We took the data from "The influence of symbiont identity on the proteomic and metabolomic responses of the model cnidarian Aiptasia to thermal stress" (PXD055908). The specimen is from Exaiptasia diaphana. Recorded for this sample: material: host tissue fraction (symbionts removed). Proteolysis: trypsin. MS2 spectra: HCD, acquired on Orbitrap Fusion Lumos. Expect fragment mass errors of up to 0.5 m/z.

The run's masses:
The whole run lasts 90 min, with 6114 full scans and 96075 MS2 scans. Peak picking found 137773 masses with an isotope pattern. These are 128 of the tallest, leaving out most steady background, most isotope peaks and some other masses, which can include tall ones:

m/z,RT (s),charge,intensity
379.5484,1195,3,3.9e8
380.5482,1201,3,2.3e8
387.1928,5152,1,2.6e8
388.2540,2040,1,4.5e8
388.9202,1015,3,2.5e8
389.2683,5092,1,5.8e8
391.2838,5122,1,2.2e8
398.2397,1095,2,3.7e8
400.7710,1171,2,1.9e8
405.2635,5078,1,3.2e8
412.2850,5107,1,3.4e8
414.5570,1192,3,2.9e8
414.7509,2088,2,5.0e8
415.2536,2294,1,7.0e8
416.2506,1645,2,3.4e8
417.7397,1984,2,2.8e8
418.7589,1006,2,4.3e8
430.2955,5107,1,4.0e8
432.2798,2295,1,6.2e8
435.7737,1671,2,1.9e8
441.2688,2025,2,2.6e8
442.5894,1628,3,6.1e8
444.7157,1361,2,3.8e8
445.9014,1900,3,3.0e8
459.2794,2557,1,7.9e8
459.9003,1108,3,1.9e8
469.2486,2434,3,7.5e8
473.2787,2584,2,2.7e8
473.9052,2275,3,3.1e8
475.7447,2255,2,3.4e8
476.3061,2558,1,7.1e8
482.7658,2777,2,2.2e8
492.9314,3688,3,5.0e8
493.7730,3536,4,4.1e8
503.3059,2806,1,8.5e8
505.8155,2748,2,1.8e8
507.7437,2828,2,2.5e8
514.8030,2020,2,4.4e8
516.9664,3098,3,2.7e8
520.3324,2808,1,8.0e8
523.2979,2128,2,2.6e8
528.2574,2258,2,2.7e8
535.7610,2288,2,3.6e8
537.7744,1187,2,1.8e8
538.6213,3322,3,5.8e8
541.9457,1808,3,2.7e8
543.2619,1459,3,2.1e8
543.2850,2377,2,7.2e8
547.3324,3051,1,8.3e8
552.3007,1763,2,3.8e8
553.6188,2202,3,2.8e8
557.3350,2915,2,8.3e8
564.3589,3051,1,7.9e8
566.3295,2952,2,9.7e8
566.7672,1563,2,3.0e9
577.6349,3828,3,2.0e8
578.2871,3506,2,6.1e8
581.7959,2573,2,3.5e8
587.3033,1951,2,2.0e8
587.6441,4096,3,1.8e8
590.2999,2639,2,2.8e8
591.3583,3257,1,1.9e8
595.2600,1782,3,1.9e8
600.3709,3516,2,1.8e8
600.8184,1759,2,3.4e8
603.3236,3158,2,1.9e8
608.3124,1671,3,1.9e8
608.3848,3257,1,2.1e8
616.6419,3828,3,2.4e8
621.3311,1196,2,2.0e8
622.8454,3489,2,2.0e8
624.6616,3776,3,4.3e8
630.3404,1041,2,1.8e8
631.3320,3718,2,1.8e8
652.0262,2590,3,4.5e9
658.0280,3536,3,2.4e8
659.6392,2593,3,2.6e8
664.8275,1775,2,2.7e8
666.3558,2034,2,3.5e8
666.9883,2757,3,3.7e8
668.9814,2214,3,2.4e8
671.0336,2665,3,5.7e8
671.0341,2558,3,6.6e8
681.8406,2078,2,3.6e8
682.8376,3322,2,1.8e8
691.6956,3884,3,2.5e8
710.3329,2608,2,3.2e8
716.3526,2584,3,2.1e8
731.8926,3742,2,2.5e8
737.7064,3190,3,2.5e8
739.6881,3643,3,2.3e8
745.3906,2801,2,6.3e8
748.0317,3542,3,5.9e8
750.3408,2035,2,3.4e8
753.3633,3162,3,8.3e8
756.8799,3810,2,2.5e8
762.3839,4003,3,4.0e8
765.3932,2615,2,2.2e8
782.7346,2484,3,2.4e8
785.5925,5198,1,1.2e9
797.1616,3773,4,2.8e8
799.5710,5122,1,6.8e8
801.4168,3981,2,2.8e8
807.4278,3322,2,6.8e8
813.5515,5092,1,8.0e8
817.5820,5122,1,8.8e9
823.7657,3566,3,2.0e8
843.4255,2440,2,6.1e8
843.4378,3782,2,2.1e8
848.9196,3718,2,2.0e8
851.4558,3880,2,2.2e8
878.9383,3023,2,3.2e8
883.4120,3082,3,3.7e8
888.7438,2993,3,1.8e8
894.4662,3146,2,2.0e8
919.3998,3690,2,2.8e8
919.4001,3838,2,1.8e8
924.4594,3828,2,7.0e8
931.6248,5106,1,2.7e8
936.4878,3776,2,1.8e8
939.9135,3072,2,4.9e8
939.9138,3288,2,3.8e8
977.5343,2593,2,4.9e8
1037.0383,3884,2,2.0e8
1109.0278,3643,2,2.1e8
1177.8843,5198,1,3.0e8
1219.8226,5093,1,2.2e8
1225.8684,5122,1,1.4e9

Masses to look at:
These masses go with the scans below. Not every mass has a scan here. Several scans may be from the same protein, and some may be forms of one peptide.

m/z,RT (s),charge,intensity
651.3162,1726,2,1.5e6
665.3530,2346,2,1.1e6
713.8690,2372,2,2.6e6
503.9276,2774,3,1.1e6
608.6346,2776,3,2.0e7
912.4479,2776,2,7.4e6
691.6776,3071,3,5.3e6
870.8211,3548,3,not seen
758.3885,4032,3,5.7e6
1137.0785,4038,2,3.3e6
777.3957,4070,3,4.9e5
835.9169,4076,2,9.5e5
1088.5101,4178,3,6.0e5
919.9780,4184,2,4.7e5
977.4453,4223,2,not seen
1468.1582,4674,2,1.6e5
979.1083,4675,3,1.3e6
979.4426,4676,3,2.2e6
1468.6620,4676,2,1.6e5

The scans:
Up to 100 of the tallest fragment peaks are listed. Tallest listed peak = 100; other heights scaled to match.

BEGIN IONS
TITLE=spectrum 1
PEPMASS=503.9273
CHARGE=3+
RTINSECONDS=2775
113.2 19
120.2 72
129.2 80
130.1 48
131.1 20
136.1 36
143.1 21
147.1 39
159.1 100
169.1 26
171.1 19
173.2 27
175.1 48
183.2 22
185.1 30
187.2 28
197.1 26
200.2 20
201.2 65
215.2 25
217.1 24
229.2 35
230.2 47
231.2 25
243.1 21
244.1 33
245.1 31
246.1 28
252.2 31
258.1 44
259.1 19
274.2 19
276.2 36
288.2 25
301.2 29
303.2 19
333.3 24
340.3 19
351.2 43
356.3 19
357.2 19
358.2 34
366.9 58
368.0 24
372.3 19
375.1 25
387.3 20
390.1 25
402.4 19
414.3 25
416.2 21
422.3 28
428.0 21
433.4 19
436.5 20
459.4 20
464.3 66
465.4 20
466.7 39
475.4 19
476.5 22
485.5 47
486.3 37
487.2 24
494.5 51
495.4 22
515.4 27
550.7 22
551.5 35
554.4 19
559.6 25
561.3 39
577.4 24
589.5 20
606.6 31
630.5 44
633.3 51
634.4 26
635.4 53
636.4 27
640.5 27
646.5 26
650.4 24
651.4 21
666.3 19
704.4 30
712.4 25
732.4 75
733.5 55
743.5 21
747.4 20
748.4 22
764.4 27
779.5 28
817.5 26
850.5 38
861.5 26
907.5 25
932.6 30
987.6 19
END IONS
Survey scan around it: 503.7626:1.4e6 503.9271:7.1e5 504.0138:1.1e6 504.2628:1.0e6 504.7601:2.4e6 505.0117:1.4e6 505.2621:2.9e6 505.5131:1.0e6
Identified fragments: nothing assigned
Sequence: unknown

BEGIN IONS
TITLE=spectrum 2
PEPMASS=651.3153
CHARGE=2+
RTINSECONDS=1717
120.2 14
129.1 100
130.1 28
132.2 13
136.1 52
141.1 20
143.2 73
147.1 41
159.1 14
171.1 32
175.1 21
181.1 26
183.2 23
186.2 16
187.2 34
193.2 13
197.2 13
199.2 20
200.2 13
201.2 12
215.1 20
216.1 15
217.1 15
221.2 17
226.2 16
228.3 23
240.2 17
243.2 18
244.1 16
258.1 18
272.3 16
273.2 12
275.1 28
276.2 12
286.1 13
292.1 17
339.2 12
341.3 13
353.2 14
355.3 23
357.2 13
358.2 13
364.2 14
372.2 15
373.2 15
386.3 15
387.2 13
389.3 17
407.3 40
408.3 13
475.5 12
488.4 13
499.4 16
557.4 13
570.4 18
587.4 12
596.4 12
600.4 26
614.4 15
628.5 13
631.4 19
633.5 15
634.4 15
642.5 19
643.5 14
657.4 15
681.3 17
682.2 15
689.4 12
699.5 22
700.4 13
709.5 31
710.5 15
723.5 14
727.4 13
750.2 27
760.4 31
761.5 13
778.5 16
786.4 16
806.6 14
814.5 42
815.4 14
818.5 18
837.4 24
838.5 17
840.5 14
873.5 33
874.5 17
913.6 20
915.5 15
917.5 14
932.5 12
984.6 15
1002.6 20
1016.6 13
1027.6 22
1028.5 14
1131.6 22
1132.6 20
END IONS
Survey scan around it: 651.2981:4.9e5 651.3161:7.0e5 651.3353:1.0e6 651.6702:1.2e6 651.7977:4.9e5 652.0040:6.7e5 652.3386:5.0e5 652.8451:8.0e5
Identified fragments: 175.1 = y(1), 272.3 = y(2), 386.3 = y(3), 499.4 = y(4), 600.4 = y(5), 699.5 = y(6), 814.5 = y(7), 913.6 = y(8), 1027.6 = y(9), 275.1 = b(2), 389.3 = b(3), 488.4 = b(4), 258.1 = b(2)-NH3, 372.2 = b(3)-NH3, 642.5 = precursor-H2O++, 700.4 = y(6) isotope, 815.4 = y(7) isotope, 1028.5 = y(9) isotope
Sequence: NC[+57.0215]NVDVTLNPR
Assignment confidence: 0.99

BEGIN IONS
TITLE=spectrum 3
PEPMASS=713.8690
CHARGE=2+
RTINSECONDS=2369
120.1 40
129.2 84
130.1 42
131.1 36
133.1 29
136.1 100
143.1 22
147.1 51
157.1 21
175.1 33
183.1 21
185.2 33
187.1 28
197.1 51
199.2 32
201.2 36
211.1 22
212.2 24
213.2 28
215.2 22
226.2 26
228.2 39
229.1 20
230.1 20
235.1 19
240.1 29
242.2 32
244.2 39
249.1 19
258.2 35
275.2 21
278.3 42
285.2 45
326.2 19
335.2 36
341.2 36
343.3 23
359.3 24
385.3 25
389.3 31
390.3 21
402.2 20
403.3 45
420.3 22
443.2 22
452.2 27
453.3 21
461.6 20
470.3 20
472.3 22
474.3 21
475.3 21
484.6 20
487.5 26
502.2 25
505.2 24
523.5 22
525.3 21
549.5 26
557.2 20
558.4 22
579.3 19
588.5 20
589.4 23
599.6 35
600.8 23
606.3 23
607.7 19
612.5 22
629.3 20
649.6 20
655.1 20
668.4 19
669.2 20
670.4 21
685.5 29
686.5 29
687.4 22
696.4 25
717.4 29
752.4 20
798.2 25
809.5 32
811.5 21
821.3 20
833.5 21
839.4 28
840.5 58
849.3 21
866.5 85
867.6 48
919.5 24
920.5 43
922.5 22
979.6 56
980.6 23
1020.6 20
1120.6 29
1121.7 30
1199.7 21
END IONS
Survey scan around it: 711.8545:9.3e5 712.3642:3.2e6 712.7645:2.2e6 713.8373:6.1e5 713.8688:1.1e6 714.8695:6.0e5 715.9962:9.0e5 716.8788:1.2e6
Identified fragments: 147.1 = y(1), 275.2 = y(2), 589.4 = y(5), 752.4 = y(6), 809.5 = y(7), 866.5 = y(8), 979.6 = y(9), 1199.7 = y(11), 228.2 = b(2), 285.2 = b(3), 129.2 = y(1)-H2O, 211.1 = b(2)-NH3, 420.3 = a(4), 136.1 = imm. Y, 867.6 = y(8) isotope, 980.6 = y(9) isotope
Sequence: LNGYLGGYSNLQK
Assignment confidence: 0.99

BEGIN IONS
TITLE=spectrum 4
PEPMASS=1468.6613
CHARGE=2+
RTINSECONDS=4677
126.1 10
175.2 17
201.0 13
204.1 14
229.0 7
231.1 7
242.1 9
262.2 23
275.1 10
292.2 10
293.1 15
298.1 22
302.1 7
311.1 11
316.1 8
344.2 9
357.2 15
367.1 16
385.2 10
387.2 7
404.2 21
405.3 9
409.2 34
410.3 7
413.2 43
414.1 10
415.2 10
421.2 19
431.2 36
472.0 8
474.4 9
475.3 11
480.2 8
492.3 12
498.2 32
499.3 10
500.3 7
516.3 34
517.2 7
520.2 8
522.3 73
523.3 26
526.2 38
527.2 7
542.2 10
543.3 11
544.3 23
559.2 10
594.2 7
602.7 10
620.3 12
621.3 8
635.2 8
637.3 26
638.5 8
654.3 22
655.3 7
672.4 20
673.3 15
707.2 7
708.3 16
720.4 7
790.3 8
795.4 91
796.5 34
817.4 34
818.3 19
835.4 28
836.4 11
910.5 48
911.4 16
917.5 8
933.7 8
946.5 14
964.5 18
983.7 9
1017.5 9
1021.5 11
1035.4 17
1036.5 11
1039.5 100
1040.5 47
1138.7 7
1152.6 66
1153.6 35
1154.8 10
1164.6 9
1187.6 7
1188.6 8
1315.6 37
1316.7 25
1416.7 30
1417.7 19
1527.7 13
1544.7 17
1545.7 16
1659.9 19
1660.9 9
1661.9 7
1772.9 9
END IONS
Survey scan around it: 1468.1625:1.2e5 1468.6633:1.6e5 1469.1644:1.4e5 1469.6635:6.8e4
Identified fragments: 175.2 = y(1), 262.2 = y(2), 409.2 = y(3), 522.3 = y(4), 637.3 = y(5), 708.3 = y(6), 795.4 = y(7), 910.5 = y(8), 1039.5 = y(9), 1152.6 = y(10), 1315.6 = y(11), 1416.7 = y(12), 1544.7 = y(13), 1659.9 = y(14), 1772.9 = y(15), 201.0 = b(2), 316.1 = b(3), 431.2 = b(4), 544.3 = b(5), 672.4 = b(6), 835.4 = b(7), 964.5 = b(8), 1035.4 = b(9), 620.3 = y(5)-NH3, 1021.5 = y(9)-H2O, 1527.7 = y(13)-NH3, 1187.6 = y(20)-H2O++, 298.1 = b(3)-H2O, 413.2 = b(4)-H2O, 526.2 = b(5)-H2O, 654.3 = b(6)-H2O, 817.4 = b(7)-H2O, 946.5 = b(8)-H2O, 1017.5 = b(9)-H2O, 516.3 = a(5), 410.3 = y(3) isotope, 414.1 = b(4)-H2O isotope, 523.3 = y(4) isotope, 638.5 = y(5) isotope, 796.5 = y(7) isotope, 836.4 = b(7) isotope, 911.4 = y(8) isotope, 1036.5 = b(9) isotope, 1040.5 = y(9) isotope, 1153.6 = y(10) isotope, 1316.7 = y(11) isotope, 1417.7 = y(12) isotope, 1545.7 = y(13) isotope, 1660.9 = y(14) isotope
Sequence: EADDIQYEAQLDQTYIEDSADLFSR via the M+1 peak
Assignment confidence: 0.99

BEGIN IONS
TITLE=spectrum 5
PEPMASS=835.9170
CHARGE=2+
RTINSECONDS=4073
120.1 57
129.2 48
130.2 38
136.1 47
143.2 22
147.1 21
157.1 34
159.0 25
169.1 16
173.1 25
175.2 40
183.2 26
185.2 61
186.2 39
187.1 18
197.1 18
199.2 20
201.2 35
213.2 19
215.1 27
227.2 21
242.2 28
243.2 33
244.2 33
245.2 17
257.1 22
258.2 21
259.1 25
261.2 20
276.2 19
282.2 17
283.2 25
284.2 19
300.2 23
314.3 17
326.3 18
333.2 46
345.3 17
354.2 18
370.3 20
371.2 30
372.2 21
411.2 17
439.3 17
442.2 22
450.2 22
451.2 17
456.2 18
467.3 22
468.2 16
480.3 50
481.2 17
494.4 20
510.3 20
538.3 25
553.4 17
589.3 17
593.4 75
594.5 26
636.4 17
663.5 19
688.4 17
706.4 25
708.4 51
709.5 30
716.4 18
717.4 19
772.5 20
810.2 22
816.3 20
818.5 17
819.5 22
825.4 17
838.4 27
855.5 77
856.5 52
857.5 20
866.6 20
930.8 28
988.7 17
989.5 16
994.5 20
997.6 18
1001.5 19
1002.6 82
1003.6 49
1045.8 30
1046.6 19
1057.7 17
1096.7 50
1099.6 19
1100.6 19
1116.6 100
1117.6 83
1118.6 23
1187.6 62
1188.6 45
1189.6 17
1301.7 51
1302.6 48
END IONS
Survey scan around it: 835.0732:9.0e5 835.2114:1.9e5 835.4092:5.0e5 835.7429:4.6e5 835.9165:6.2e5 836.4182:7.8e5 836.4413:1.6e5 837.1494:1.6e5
Identified fragments: 175.2 = y(1), 276.2 = y(2), 333.2 = y(3), 480.3 = y(4), 593.4 = y(5), 708.4 = y(6), 855.5 = y(7), 1002.6 = y(8), 1116.6 = y(9), 1187.6 = y(10), 1301.7 = y(11), 185.2 = b(2), 242.2 = b(3), 370.3 = b(4), 259.1 = y(2)-NH3, 1099.6 = y(9)-NH3, 467.3 = b(5)-NH3, 538.3 = b(6)-NH3, 157.1 = a(2), 456.2 = a(5), 120.1 = imm. F, 481.2 = y(4) isotope, 709.5 = y(6) isotope, 856.5 = y(7) isotope, 1003.6 = y(8) isotope, 1117.6 = y(9) isotope, 1188.6 = y(10) isotope, 1302.6 = y(11) isotope
Sequence: LAGQNANFFDLFGTR
Assignment confidence: 0.99

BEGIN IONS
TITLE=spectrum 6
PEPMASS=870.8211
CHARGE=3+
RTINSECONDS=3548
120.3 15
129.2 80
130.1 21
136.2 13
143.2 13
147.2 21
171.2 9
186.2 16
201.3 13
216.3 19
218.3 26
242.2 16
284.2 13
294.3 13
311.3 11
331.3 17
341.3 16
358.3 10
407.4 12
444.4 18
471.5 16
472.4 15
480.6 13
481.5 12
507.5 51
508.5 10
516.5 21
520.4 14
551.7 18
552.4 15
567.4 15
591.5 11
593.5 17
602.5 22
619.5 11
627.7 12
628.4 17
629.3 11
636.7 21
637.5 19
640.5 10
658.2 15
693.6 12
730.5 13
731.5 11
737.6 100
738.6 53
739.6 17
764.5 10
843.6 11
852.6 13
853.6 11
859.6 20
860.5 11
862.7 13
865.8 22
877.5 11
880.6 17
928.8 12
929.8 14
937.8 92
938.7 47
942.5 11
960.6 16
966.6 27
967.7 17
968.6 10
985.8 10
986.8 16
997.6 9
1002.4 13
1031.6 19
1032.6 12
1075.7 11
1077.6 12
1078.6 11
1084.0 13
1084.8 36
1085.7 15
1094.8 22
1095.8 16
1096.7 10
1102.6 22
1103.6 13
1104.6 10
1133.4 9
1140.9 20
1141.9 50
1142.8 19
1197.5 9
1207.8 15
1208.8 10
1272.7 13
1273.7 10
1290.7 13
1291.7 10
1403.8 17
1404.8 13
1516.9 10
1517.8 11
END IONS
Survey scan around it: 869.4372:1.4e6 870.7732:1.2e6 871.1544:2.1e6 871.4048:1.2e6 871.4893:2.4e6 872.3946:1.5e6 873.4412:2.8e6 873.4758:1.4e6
Identified fragments: 147.2 = y(1), 218.3 = y(2), 331.3 = y(3), 444.4 = y(4), 640.5 = y(6), 737.6 = y(7), 852.6 = y(8), 966.6 = y(9), 1094.8 = y(10), 1207.8 = y(11), 341.3 = b(3), 171.2 = b(3)++, 567.4 = b(5), 284.2 = b(5)++, 730.5 = b(6), 859.6 = b(7), 960.6 = b(8), 1031.6 = b(9), 516.5 = b(9)++, 1102.6 = b(10), 602.5 = b(11)++, 1290.7 = b(12), 1403.8 = b(13), 1516.9 = b(14), 937.8 = b(17)++, 1140.9 = b(21)++, 1197.5 = b(22)++, 942.5 = b(8)-H2O, 1272.7 = b(12)-H2O, 693.6 = b(13)-H2O++, 242.2 = a(2), 129.2 = a(1) or y(1)-H2O, 136.2 = imm. Y, 738.6 = y(7) isotope, 860.5 = b(7) isotope, 967.7 = y(9) isotope, 1032.6 = b(9) isotope, 1095.8 = y(10) isotope, 1103.6 = b(10) isotope, 1208.8 = y(11) isotope, 1273.7 = b(12)-H2O isotope, 1291.7 = b(12) isotope, 1404.8 = b(13) isotope, 1517.8 = b(14) isotope
Sequence: RLAPEYETAATSLLKNDPPVLLAK
Assignment confidence: 0.99

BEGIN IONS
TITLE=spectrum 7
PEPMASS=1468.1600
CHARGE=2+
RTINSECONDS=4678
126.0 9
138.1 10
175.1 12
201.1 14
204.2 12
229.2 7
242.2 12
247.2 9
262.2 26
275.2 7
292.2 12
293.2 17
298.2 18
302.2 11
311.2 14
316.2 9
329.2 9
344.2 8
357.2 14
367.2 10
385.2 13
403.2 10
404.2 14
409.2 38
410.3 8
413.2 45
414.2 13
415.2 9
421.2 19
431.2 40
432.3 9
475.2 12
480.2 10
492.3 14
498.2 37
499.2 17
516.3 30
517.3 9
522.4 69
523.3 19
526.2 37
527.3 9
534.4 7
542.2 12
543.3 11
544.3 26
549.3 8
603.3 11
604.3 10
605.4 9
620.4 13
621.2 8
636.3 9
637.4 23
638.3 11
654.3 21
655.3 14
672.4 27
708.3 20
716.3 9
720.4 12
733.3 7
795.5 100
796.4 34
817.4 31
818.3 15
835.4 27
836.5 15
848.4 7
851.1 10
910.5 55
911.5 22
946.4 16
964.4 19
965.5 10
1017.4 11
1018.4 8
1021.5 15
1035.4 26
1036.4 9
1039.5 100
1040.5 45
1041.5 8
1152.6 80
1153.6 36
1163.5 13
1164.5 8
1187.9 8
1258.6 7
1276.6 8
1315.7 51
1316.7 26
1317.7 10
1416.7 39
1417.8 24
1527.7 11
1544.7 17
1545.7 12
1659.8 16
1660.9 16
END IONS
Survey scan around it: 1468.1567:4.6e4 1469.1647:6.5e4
Identified fragments: 175.1 = y(1), 262.2 = y(2), 409.2 = y(3), 522.4 = y(4), 637.4 = y(5), 708.3 = y(6), 795.5 = y(7), 910.5 = y(8), 1039.5 = y(9), 1152.6 = y(10), 1315.7 = y(11), 1416.7 = y(12), 1544.7 = y(13), 1659.8 = y(14), 201.1 = b(2), 316.2 = b(3), 431.2 = b(4), 544.3 = b(5), 672.4 = b(6), 835.4 = b(7), 964.4 = b(8), 1035.4 = b(9), 1163.5 = b(10), 1276.6 = b(11), 620.4 = y(5)-NH3, 1021.5 = y(9)-H2O, 1527.7 = y(13)-NH3, 298.2 = b(3)-H2O, 413.2 = b(4)-H2O, 526.2 = b(5)-H2O, 654.3 = b(6)-H2O, 817.4 = b(7)-H2O, 946.4 = b(8)-H2O, 1017.4 = b(9)-H2O, 1258.6 = b(11)-H2O, 403.2 = a(4), 516.3 = a(5), 410.3 = y(3) isotope, 414.2 = b(4)-H2O isotope, 432.3 = b(4) isotope, 523.3 = y(4) isotope, 527.3 = b(5)-H2O isotope, 638.3 = y(5) isotope, 796.4 = y(7) isotope, 836.5 = b(7) isotope, 911.5 = y(8) isotope, 965.5 = b(8) isotope, 1036.4 = b(9) isotope, 1040.5 = y(9) isotope, 1153.6 = y(10) isotope, 1164.5 = b(10) isotope, 1316.7 = y(11) isotope, 1417.8 = y(12) isotope, 1545.7 = y(13) isotope, 1660.9 = y(14) isotope
Sequence: EADDIQYEAQLDQTYIEDSADLFSR
Assignment confidence: 0.99

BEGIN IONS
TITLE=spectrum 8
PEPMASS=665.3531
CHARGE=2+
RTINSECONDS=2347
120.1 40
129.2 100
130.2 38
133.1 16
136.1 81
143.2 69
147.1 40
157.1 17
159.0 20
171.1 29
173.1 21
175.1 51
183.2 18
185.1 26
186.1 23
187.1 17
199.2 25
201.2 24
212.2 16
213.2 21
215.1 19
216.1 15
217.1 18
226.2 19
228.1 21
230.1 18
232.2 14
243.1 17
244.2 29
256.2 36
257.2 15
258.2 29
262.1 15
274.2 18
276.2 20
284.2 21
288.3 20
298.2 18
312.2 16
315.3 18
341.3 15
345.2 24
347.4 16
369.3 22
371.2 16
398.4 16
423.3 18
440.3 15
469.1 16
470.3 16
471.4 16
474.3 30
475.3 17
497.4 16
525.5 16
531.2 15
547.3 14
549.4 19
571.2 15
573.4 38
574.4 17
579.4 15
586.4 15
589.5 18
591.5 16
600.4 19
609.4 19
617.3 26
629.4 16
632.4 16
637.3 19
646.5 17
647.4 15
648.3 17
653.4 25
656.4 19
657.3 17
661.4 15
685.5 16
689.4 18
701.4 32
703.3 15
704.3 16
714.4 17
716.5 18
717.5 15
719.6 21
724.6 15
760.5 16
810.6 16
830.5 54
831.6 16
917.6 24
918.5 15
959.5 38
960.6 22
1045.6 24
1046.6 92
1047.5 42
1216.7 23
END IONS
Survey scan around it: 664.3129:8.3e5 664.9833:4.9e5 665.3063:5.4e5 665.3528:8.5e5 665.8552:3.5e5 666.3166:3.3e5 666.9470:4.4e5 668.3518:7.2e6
Identified fragments: 175.1 = y(1), 274.2 = y(2), 345.2 = y(3), 474.3 = y(4), 573.4 = y(5), 701.4 = y(6), 830.5 = y(7), 959.5 = y(8), 1046.6 = y(9), 1216.7 = y(11), 171.1 = b(2), 284.2 = b(3), 371.2 = b(4), 629.4 = b(6), 157.1 = y(1)-H2O, 143.2 = a(2), 256.2 = a(3), 656.4 = precursor-H2O++, 574.4 = y(5) isotope, 831.6 = y(7) isotope, 960.6 = y(8) isotope, 1047.5 = y(9) isotope
Sequence: LGLSEEQVEAVR
Assignment confidence: 0.99

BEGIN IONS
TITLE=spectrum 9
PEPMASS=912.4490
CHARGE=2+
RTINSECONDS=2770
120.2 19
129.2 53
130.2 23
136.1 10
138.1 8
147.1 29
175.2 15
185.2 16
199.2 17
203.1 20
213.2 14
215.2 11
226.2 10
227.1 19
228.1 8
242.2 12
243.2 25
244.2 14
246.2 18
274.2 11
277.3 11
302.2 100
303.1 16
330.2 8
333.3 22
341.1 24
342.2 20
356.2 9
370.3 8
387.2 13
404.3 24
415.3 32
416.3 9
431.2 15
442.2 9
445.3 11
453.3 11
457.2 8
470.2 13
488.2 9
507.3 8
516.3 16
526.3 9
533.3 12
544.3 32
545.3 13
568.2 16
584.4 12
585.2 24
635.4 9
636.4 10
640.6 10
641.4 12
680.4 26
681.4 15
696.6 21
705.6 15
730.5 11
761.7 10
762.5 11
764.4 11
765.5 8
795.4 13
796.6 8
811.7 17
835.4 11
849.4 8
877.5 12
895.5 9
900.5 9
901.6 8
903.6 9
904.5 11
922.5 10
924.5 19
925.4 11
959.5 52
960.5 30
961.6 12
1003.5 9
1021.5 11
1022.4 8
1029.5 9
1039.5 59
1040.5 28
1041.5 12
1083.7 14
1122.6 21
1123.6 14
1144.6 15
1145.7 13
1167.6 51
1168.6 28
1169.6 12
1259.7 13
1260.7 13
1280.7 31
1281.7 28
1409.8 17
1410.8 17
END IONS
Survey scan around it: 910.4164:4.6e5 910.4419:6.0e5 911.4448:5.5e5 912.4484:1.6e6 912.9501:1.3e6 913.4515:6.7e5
Identified fragments: 147.1 = y(1), 246.2 = y(2), 333.3 = y(3), 404.3 = y(4), 533.3 = y(5), 680.4 = y(6), 795.4 = y(7), 924.5 = y(8), 1039.5 = y(9), 1167.6 = y(10), 584.4 = y(10)++, 1280.7 = y(11), 1409.8 = y(12), 705.6 = y(12)++, 203.1 = b(2), 302.2 = b(3), 415.3 = b(4), 544.3 = b(5), 900.5 = b(8), 1029.5 = b(9), 1144.6 = b(10), 129.2 = y(1)-H2O, 1021.5 = y(9)-H2O, 526.3 = b(5)-H2O, 175.2 = a(2), 274.2 = a(3), 387.2 = a(4) or y(4)-NH3, 516.3 = a(5) or y(5)-NH3, 903.6 = precursor-H2O++, 120.2 = imm. F, 416.3 = b(4) isotope, 545.3 = b(5) isotope, 681.4 = y(6) isotope, 796.6 = y(7) isotope, 925.4 = y(8) isotope, 1022.4 = y(9)-H2O isotope, 1040.5 = y(9) isotope, 1145.7 = b(10) isotope, 1168.6 = y(10) isotope, 1281.7 = y(11) isotope, 1410.8 = y(12) isotope
Sequence: SDVIELKDEDFEASVK
Assignment confidence: 0.99

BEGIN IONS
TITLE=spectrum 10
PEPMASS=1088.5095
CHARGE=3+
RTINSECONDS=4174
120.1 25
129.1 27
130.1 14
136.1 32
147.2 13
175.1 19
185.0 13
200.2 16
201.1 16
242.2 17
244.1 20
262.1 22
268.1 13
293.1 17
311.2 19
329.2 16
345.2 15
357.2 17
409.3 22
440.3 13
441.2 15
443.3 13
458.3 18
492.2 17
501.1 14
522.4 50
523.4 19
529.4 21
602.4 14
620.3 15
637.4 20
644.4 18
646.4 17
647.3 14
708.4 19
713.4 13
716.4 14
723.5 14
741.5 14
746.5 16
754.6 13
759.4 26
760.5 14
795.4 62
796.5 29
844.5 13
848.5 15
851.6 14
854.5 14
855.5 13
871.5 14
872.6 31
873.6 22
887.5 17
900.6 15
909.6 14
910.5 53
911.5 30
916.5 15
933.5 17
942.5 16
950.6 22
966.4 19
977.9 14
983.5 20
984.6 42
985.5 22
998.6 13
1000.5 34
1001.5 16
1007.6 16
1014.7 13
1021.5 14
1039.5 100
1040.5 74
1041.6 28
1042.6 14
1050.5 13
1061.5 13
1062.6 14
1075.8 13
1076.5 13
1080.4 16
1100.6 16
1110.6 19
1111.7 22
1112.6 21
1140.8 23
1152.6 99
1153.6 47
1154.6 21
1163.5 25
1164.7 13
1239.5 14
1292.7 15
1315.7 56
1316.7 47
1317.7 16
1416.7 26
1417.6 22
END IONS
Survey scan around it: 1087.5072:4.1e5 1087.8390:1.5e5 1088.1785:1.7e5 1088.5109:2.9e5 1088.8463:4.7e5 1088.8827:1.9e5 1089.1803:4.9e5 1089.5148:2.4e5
Against scan 7, the neutral mass is about 328.20 Da heavier. Recurring here: that scan's y(5), y(6), y(7), y(8), y(9), y(10), y(11) and y(12). Shifted by that mass: scan 7's b(2) to 529.4 (b(5) here), b(3) to 644.4 (b(6) here), b(4) to 759.4 (b(7) here), b(5) to 872.6 (b(8) here), b(6) to 1000.5 (b(9) here).
Identified fragments: 175.1 = y(1), 262.1 = y(2), 409.3 = y(3), 522.4 = y(4), 637.4 = y(5), 708.4 = y(6), 795.4 = y(7), 910.5 = y(8), 1039.5 = y(9), 1152.6 = y(10), 1315.7 = y(11), 1416.7 = y(12), 201.1 = b(2), 329.2 = b(3), 458.3 = b(4), 529.4 = b(5), 644.4 = b(6), 759.4 = b(7), 872.6 = b(8), 1000.5 = b(9), 1163.5 = b(10), 1292.7 = b(11), 746.5 = b(13)++, 620.3 = y(5)-NH3, 1021.5 = y(9)-H2O, 440.3 = b(4)-H2O, 441.2 = b(4)-NH3, 854.5 = b(8)-H2O, 983.5 = b(9)-NH3, 851.6 = b(15)-H2O++, 844.5 = a(8), 120.1 = imm. F, 136.1 = imm. Y, 523.4 = y(4) isotope, 760.5 = b(7) isotope, 796.5 = y(7) isotope, 911.5 = y(8) isotope, 1001.5 = b(9) isotope, 1040.5 = y(9) isotope, 1153.6 = y(10) isotope, 1164.7 = b(10) isotope, 1316.7 = y(11) isotope, 1417.6 = y(12) isotope
Sequence: ISKEADDIQYEAQLDQTYIEDSADLFSR
Assignment confidence: 0.99

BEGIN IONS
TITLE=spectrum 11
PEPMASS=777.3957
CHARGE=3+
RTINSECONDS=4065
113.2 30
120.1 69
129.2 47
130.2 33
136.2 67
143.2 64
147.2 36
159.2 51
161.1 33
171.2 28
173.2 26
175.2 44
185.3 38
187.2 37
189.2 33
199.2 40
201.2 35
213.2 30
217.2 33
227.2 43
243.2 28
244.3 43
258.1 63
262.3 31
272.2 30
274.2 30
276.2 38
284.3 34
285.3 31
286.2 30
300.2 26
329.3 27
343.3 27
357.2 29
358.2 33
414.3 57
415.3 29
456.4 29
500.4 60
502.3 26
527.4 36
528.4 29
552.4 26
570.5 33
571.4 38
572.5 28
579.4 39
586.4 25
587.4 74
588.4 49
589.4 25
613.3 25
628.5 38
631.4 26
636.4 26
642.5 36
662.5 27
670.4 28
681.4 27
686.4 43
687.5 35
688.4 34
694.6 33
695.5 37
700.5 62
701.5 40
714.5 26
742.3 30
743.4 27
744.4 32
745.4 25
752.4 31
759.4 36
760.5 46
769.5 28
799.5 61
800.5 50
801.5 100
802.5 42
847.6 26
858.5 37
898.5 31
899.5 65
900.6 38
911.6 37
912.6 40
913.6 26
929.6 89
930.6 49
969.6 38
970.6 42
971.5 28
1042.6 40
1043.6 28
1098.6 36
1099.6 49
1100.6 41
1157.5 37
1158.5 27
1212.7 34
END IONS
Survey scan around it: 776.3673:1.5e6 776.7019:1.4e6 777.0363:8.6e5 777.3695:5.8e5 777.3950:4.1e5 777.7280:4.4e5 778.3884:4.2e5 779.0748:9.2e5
Identified fragments: 175.2 = y(1), 274.2 = y(2), 500.4 = y(4), 587.4 = y(5), 700.5 = y(6), 801.5 = y(7), 929.6 = y(8), 1042.6 = y(9), 171.2 = b(1), 414.3 = b(3), 527.4 = b(4), 642.5 = b(5), 858.5 = b(7), 143.2 = a(1), 802.5 = y(7) isotope, 930.6 = y(8) isotope, 1043.6 = y(9) isotope
Sequence: [+57.0215]-LNEIDTDSETLLQTISPEVR
Assignment confidence: 0.90

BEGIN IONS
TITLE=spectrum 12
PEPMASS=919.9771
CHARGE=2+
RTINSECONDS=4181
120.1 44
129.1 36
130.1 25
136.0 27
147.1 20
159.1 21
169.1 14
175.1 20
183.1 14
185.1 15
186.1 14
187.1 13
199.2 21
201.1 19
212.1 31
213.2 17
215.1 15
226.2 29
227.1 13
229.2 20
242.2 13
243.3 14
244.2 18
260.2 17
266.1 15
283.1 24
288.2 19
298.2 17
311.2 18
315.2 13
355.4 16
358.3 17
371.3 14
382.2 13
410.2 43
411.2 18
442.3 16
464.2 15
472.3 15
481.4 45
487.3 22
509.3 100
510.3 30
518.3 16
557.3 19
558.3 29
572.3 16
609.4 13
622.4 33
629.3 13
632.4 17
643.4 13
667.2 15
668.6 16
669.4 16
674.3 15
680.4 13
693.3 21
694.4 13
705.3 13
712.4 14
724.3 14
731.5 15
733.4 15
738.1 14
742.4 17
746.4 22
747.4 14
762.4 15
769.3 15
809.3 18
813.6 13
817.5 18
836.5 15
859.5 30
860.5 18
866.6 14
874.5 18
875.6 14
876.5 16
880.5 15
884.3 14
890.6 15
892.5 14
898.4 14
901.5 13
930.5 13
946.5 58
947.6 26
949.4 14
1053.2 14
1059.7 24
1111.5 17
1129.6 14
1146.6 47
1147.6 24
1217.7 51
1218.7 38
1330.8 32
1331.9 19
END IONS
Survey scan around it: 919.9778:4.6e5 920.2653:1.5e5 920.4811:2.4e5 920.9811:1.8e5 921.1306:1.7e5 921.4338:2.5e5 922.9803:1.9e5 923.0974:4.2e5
Identified fragments: 147.1 = y(1), 260.2 = y(2), 518.3 = y(4), 632.4 = y(5), 746.4 = y(6), 859.5 = y(7), 946.5 = y(8), 1059.7 = y(9), 1146.6 = y(10), 1217.7 = y(11), 609.4 = y(11)++, 1330.8 = y(12), 199.2 = b(2), 410.2 = b(4), 509.3 = b(5), 622.4 = b(6), 693.3 = b(7), 129.1 = y(1)-H2O, 242.2 = y(2)-H2O, 371.3 = y(3)-H2O, 1129.6 = y(10)-NH3, 762.4 = b(8)-H2O, 876.5 = b(9)-NH3, 382.2 = a(4), 481.4 = a(5), 510.3 = b(5) isotope, 860.5 = y(7) isotope, 947.6 = y(8) isotope, 1147.6 = y(10) isotope, 1218.7 = y(11) isotope, 1331.9 = y(12) isotope
Sequence: [-17.0265]-QSPNVLASLSLNNEELK
Assignment confidence: 0.99

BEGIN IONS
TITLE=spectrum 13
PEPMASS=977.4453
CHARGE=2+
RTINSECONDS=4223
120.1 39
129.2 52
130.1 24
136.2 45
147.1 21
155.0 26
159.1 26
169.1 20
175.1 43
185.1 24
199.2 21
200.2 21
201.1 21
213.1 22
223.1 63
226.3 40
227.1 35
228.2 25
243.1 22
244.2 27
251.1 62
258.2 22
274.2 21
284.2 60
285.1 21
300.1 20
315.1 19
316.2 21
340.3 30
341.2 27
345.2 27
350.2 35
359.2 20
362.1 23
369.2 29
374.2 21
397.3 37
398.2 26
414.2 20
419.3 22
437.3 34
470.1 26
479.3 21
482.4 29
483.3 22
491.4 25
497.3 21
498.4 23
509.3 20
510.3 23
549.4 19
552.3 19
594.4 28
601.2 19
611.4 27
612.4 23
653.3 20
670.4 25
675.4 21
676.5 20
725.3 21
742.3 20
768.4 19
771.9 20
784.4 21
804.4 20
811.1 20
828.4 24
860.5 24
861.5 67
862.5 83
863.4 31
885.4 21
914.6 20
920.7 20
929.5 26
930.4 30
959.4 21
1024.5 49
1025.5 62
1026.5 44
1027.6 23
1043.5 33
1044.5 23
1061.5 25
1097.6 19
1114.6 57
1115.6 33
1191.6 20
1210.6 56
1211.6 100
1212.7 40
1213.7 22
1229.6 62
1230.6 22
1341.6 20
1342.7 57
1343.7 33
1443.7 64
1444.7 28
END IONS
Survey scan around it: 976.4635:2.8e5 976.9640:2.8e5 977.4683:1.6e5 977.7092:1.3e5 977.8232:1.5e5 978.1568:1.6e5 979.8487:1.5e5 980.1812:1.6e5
Identified fragments: 175.1 = y(1), 274.2 = y(2), 437.3 = y(3), 552.3 = y(4), 828.4 = y(6), 929.5 = y(7), 1043.5 = y(8), 1114.6 = y(9), 1229.6 = y(10), 1342.7 = y(11), 251.1 = b(2), 350.2 = b(3), 497.3 = b(4), 725.3 = b(6), 1025.5 = b(9), 419.3 = y(3)-H2O, 1097.6 = y(9)-NH3, 479.3 = b(4)-H2O, 223.1 = a(2), 120.1 = imm. F, 136.2 = imm. Y, 1026.5 = b(9) isotope, 1044.5 = y(8) isotope, 1115.6 = y(9) isotope, 1230.6 = y(10) isotope, 1343.7 = y(11) isotope
Sequence: SYVFDLDANTFEDYVR
Assignment confidence: 0.99

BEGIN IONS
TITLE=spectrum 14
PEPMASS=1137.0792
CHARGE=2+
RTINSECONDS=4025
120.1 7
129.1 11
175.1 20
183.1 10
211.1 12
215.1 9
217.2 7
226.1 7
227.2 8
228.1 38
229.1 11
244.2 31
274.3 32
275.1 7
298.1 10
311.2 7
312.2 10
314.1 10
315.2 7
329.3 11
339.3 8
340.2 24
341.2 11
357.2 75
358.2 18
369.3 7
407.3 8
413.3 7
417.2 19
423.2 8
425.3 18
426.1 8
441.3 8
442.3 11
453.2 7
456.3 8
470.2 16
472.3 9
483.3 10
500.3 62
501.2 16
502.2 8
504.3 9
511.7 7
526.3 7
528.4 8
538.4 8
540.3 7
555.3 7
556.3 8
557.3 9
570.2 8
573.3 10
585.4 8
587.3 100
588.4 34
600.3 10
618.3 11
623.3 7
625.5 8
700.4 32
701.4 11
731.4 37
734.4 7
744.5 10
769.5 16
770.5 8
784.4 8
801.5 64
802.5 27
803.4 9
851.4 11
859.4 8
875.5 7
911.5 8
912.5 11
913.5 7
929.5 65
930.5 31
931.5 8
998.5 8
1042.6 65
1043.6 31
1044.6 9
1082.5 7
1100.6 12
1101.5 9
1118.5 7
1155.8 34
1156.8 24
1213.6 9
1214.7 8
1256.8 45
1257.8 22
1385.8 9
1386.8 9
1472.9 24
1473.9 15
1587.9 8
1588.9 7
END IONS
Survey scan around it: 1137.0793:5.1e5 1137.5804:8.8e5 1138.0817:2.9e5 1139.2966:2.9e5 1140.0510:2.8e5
Against scan 11, the neutral mass is about 57.02 Da lighter. The peaks in common include scan 11's y(1), y(2), y(4), y(5), y(6), y(7), y(8) and y(9). Moved by the same mass: scan 11's b(3) to 357.2, b(4) to 470.2, b(5) to 585.4.
Identified fragments: 175.1 = y(1), 274.3 = y(2), 500.3 = y(4), 587.3 = y(5), 700.4 = y(6), 801.5 = y(7), 929.5 = y(8), 1042.6 = y(9), 1155.8 = y(10), 1256.8 = y(11), 1385.8 = y(12), 1472.9 = y(13), 1587.9 = y(14), 228.1 = b(2), 357.2 = b(3), 470.2 = b(4), 585.4 = b(5), 1118.5 = b(10), 483.3 = y(4)-NH3, 911.5 = y(8)-H2O, 912.5 = y(8)-NH3, 211.1 = b(2)-NH3, 339.3 = b(3)-H2O, 340.2 = b(3)-NH3, 453.2 = b(4)-NH3, 784.4 = b(7)-NH3, 1100.6 = b(10)-H2O, 1213.6 = b(11)-H2O, 329.3 = a(3), 442.3 = a(4), 557.3 = a(5), 358.2 = b(3) isotope, 501.2 = y(4) isotope, 588.4 = y(5) isotope, 701.4 = y(6) isotope, 802.5 = y(7) isotope, 913.5 = y(8)-NH3 isotope, 930.5 = y(8) isotope, 1043.6 = y(9) isotope, 1156.8 = y(10) isotope, 1257.8 = y(11) isotope, 1386.8 = y(12) isotope, 1473.9 = y(13) isotope, 1588.9 = y(14) isotope
Sequence: LNEIDTDSETLLQTISPEVR
Assignment confidence: 0.99

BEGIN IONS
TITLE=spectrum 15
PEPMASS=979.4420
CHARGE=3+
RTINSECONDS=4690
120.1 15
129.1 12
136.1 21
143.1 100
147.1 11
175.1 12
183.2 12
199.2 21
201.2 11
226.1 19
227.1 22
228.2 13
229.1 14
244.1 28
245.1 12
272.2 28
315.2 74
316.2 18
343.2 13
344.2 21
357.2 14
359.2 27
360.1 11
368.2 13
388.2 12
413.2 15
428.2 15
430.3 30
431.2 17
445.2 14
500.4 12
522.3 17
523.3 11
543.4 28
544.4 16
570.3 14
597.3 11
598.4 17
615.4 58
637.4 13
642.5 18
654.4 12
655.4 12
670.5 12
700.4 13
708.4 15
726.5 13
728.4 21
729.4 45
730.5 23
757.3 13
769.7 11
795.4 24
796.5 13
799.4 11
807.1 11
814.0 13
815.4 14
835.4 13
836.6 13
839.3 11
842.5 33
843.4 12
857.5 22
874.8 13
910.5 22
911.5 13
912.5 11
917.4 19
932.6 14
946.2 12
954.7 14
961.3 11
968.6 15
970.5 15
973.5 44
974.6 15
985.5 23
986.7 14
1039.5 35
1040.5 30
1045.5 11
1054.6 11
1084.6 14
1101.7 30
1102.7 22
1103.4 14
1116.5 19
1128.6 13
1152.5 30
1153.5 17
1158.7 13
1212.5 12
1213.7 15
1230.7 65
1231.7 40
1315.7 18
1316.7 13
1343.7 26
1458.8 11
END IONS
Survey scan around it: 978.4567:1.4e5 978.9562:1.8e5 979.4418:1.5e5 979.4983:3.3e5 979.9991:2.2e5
Identified fragments: 175.1 = y(1), 522.3 = y(4), 637.4 = y(5), 708.4 = y(6), 795.4 = y(7), 910.5 = y(8), 1039.5 = y(9), 1152.5 = y(10), 1315.7 = y(11), 201.2 = b(2), 835.4 = b(7), 244.1 = y(2)-H2O, 413.2 = b(4)-H2O, 654.4 = b(6)-H2O, 973.5 = precursor-H2O+++, 120.1 = imm. F, 136.1 = imm. Y, 796.5 = y(7) isotope, 911.5 = y(8) isotope, 1153.5 = y(10) isotope, 1316.7 = y(11) isotope
Sequence: EADDIQYEAQLDQTYIEDSADLFSR via the M+1 peak
Assignment confidence: 0.99

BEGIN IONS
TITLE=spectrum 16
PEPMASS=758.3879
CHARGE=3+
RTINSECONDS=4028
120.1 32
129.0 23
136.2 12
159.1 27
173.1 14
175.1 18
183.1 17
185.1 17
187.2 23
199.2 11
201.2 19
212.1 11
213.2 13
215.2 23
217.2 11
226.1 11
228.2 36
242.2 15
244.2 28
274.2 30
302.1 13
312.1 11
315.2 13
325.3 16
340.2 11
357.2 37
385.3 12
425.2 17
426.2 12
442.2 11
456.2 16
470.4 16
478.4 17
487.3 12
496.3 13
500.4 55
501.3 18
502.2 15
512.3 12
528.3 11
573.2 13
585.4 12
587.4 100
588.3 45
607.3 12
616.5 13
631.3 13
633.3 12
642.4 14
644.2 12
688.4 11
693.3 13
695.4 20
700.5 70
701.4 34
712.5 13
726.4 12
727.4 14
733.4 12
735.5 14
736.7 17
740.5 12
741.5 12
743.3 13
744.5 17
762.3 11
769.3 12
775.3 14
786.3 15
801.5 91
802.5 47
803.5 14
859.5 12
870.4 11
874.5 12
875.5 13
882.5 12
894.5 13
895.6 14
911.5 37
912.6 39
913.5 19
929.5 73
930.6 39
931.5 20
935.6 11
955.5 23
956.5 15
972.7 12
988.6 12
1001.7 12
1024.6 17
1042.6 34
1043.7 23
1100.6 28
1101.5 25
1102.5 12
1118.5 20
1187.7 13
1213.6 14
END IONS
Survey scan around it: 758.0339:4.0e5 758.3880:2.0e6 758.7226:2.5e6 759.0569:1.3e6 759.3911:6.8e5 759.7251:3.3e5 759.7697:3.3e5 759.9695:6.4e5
Same neutral mass as scan 14, in a different charge state and at about the same time. Shared peaks include scan 14's y(1), y(2), y(4), y(5), y(6), y(7), y(8) and y(9).
Identified fragments: 175.1 = y(1), 274.2 = y(2), 500.4 = y(4), 587.4 = y(5), 700.5 = y(6), 801.5 = y(7), 929.5 = y(8), 1042.6 = y(9), 693.3 = y(12)++, 228.2 = b(2), 357.2 = b(3), 470.4 = b(4), 585.4 = b(5), 1118.5 = b(10), 616.5 = b(11)++, 911.5 = y(8)-H2O, 1024.6 = y(9)-H2O, 340.2 = b(3)-NH3, 870.4 = b(8)-H2O, 1213.6 = b(11)-H2O, 501.3 = y(4) isotope, 588.3 = y(5) isotope, 701.4 = y(6) isotope, 802.5 = y(7) isotope, 930.6 = y(8) isotope, 1043.7 = y(9) isotope
Sequence: LNEIDTDSETLLQTISPEVR
Assignment confidence: 0.99

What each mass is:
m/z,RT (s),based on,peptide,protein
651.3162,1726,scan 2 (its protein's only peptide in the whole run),NC[+57.0215]NVDVTLNPR,Tetraspanin (A0A913XS30) (rests on one peptide)
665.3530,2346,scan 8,LGLSEEQVEAVR,peptide-methionine (S)-S-oxide reductase (A0A913Y6G4)
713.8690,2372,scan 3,LNGYLGGYSNLQK,peptide-methionine (S)-S-oxide reductase (A0A913Y6G4)
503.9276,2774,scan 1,no label,-
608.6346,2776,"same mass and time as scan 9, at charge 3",SDVIELKDEDFEASVK,Protein disulfide-isomerase (A0A913YKW8)
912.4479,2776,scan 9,SDVIELKDEDFEASVK,Protein disulfide-isomerase (A0A913YKW8)
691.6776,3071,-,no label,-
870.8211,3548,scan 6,RLAPEYETAATSLLKNDPPVLLAK,Protein disulfide-isomerase (A0A913YKW8)
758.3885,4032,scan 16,LNEIDTDSETLLQTISPEVR,Uncharacterized protein (A0A913XLR9)
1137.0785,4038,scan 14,LNEIDTDSETLLQTISPEVR,Uncharacterized protein (A0A913XLR9)
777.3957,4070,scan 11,[+57.0215]-LNEIDTDSETLLQTISPEVR,Uncharacterized protein (A0A913XLR9)
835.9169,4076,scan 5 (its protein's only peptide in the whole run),LAGQNANFFDLFGTR,Major facilitator superfamily (MFS) profile domain-containing protein (A0A913WY59) (rests on one peptide)
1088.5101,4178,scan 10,ISKEADDIQYEAQLDQTYIEDSADLFSR,Uncharacterized protein (A0A913XLR9)
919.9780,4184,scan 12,[-17.0265]-QSPNVLASLSLNNEELK,peptide-methionine (S)-S-oxide reductase (A0A913Y6G4)
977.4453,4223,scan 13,SYVFDLDANTFEDYVR,Protein disulfide-isomerase (A0A913YKW8)
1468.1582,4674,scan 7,EADDIQYEAQLDQTYIEDSADLFSR,Uncharacterized protein (A0A913XLR9)
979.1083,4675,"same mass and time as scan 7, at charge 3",EADDIQYEAQLDQTYIEDSADLFSR,Uncharacterized protein (A0A913XLR9)
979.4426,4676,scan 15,EADDIQYEAQLDQTYIEDSADLFSR via the M+1 peak,Uncharacterized protein (A0A913XLR9)
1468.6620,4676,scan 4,EADDIQYEAQLDQTYIEDSADLFSR via the M+1 peak,Uncharacterized protein (A0A913XLR9)

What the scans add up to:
- Scans 3, 8 and 12: 3 peptides of peptide-methionine (S)-S-oxide reductase (A0A913Y6G4). These scans cover residues 54-70, 78-90 and 98-109 of its 117 residues.
- Scans 4, 7, 10, 11, 14, 15 and 16: 3 peptides of Uncharacterized protein (A0A913XLR9). These scans cover residues 227-254 and 259-278 of its 446 residues.
- Scans 6, 9 and 13: 3 peptides of Protein disulfide-isomerase (A0A913YKW8). These scans cover residues 20-35, 856-871 and 890-913 of its 1328 residues.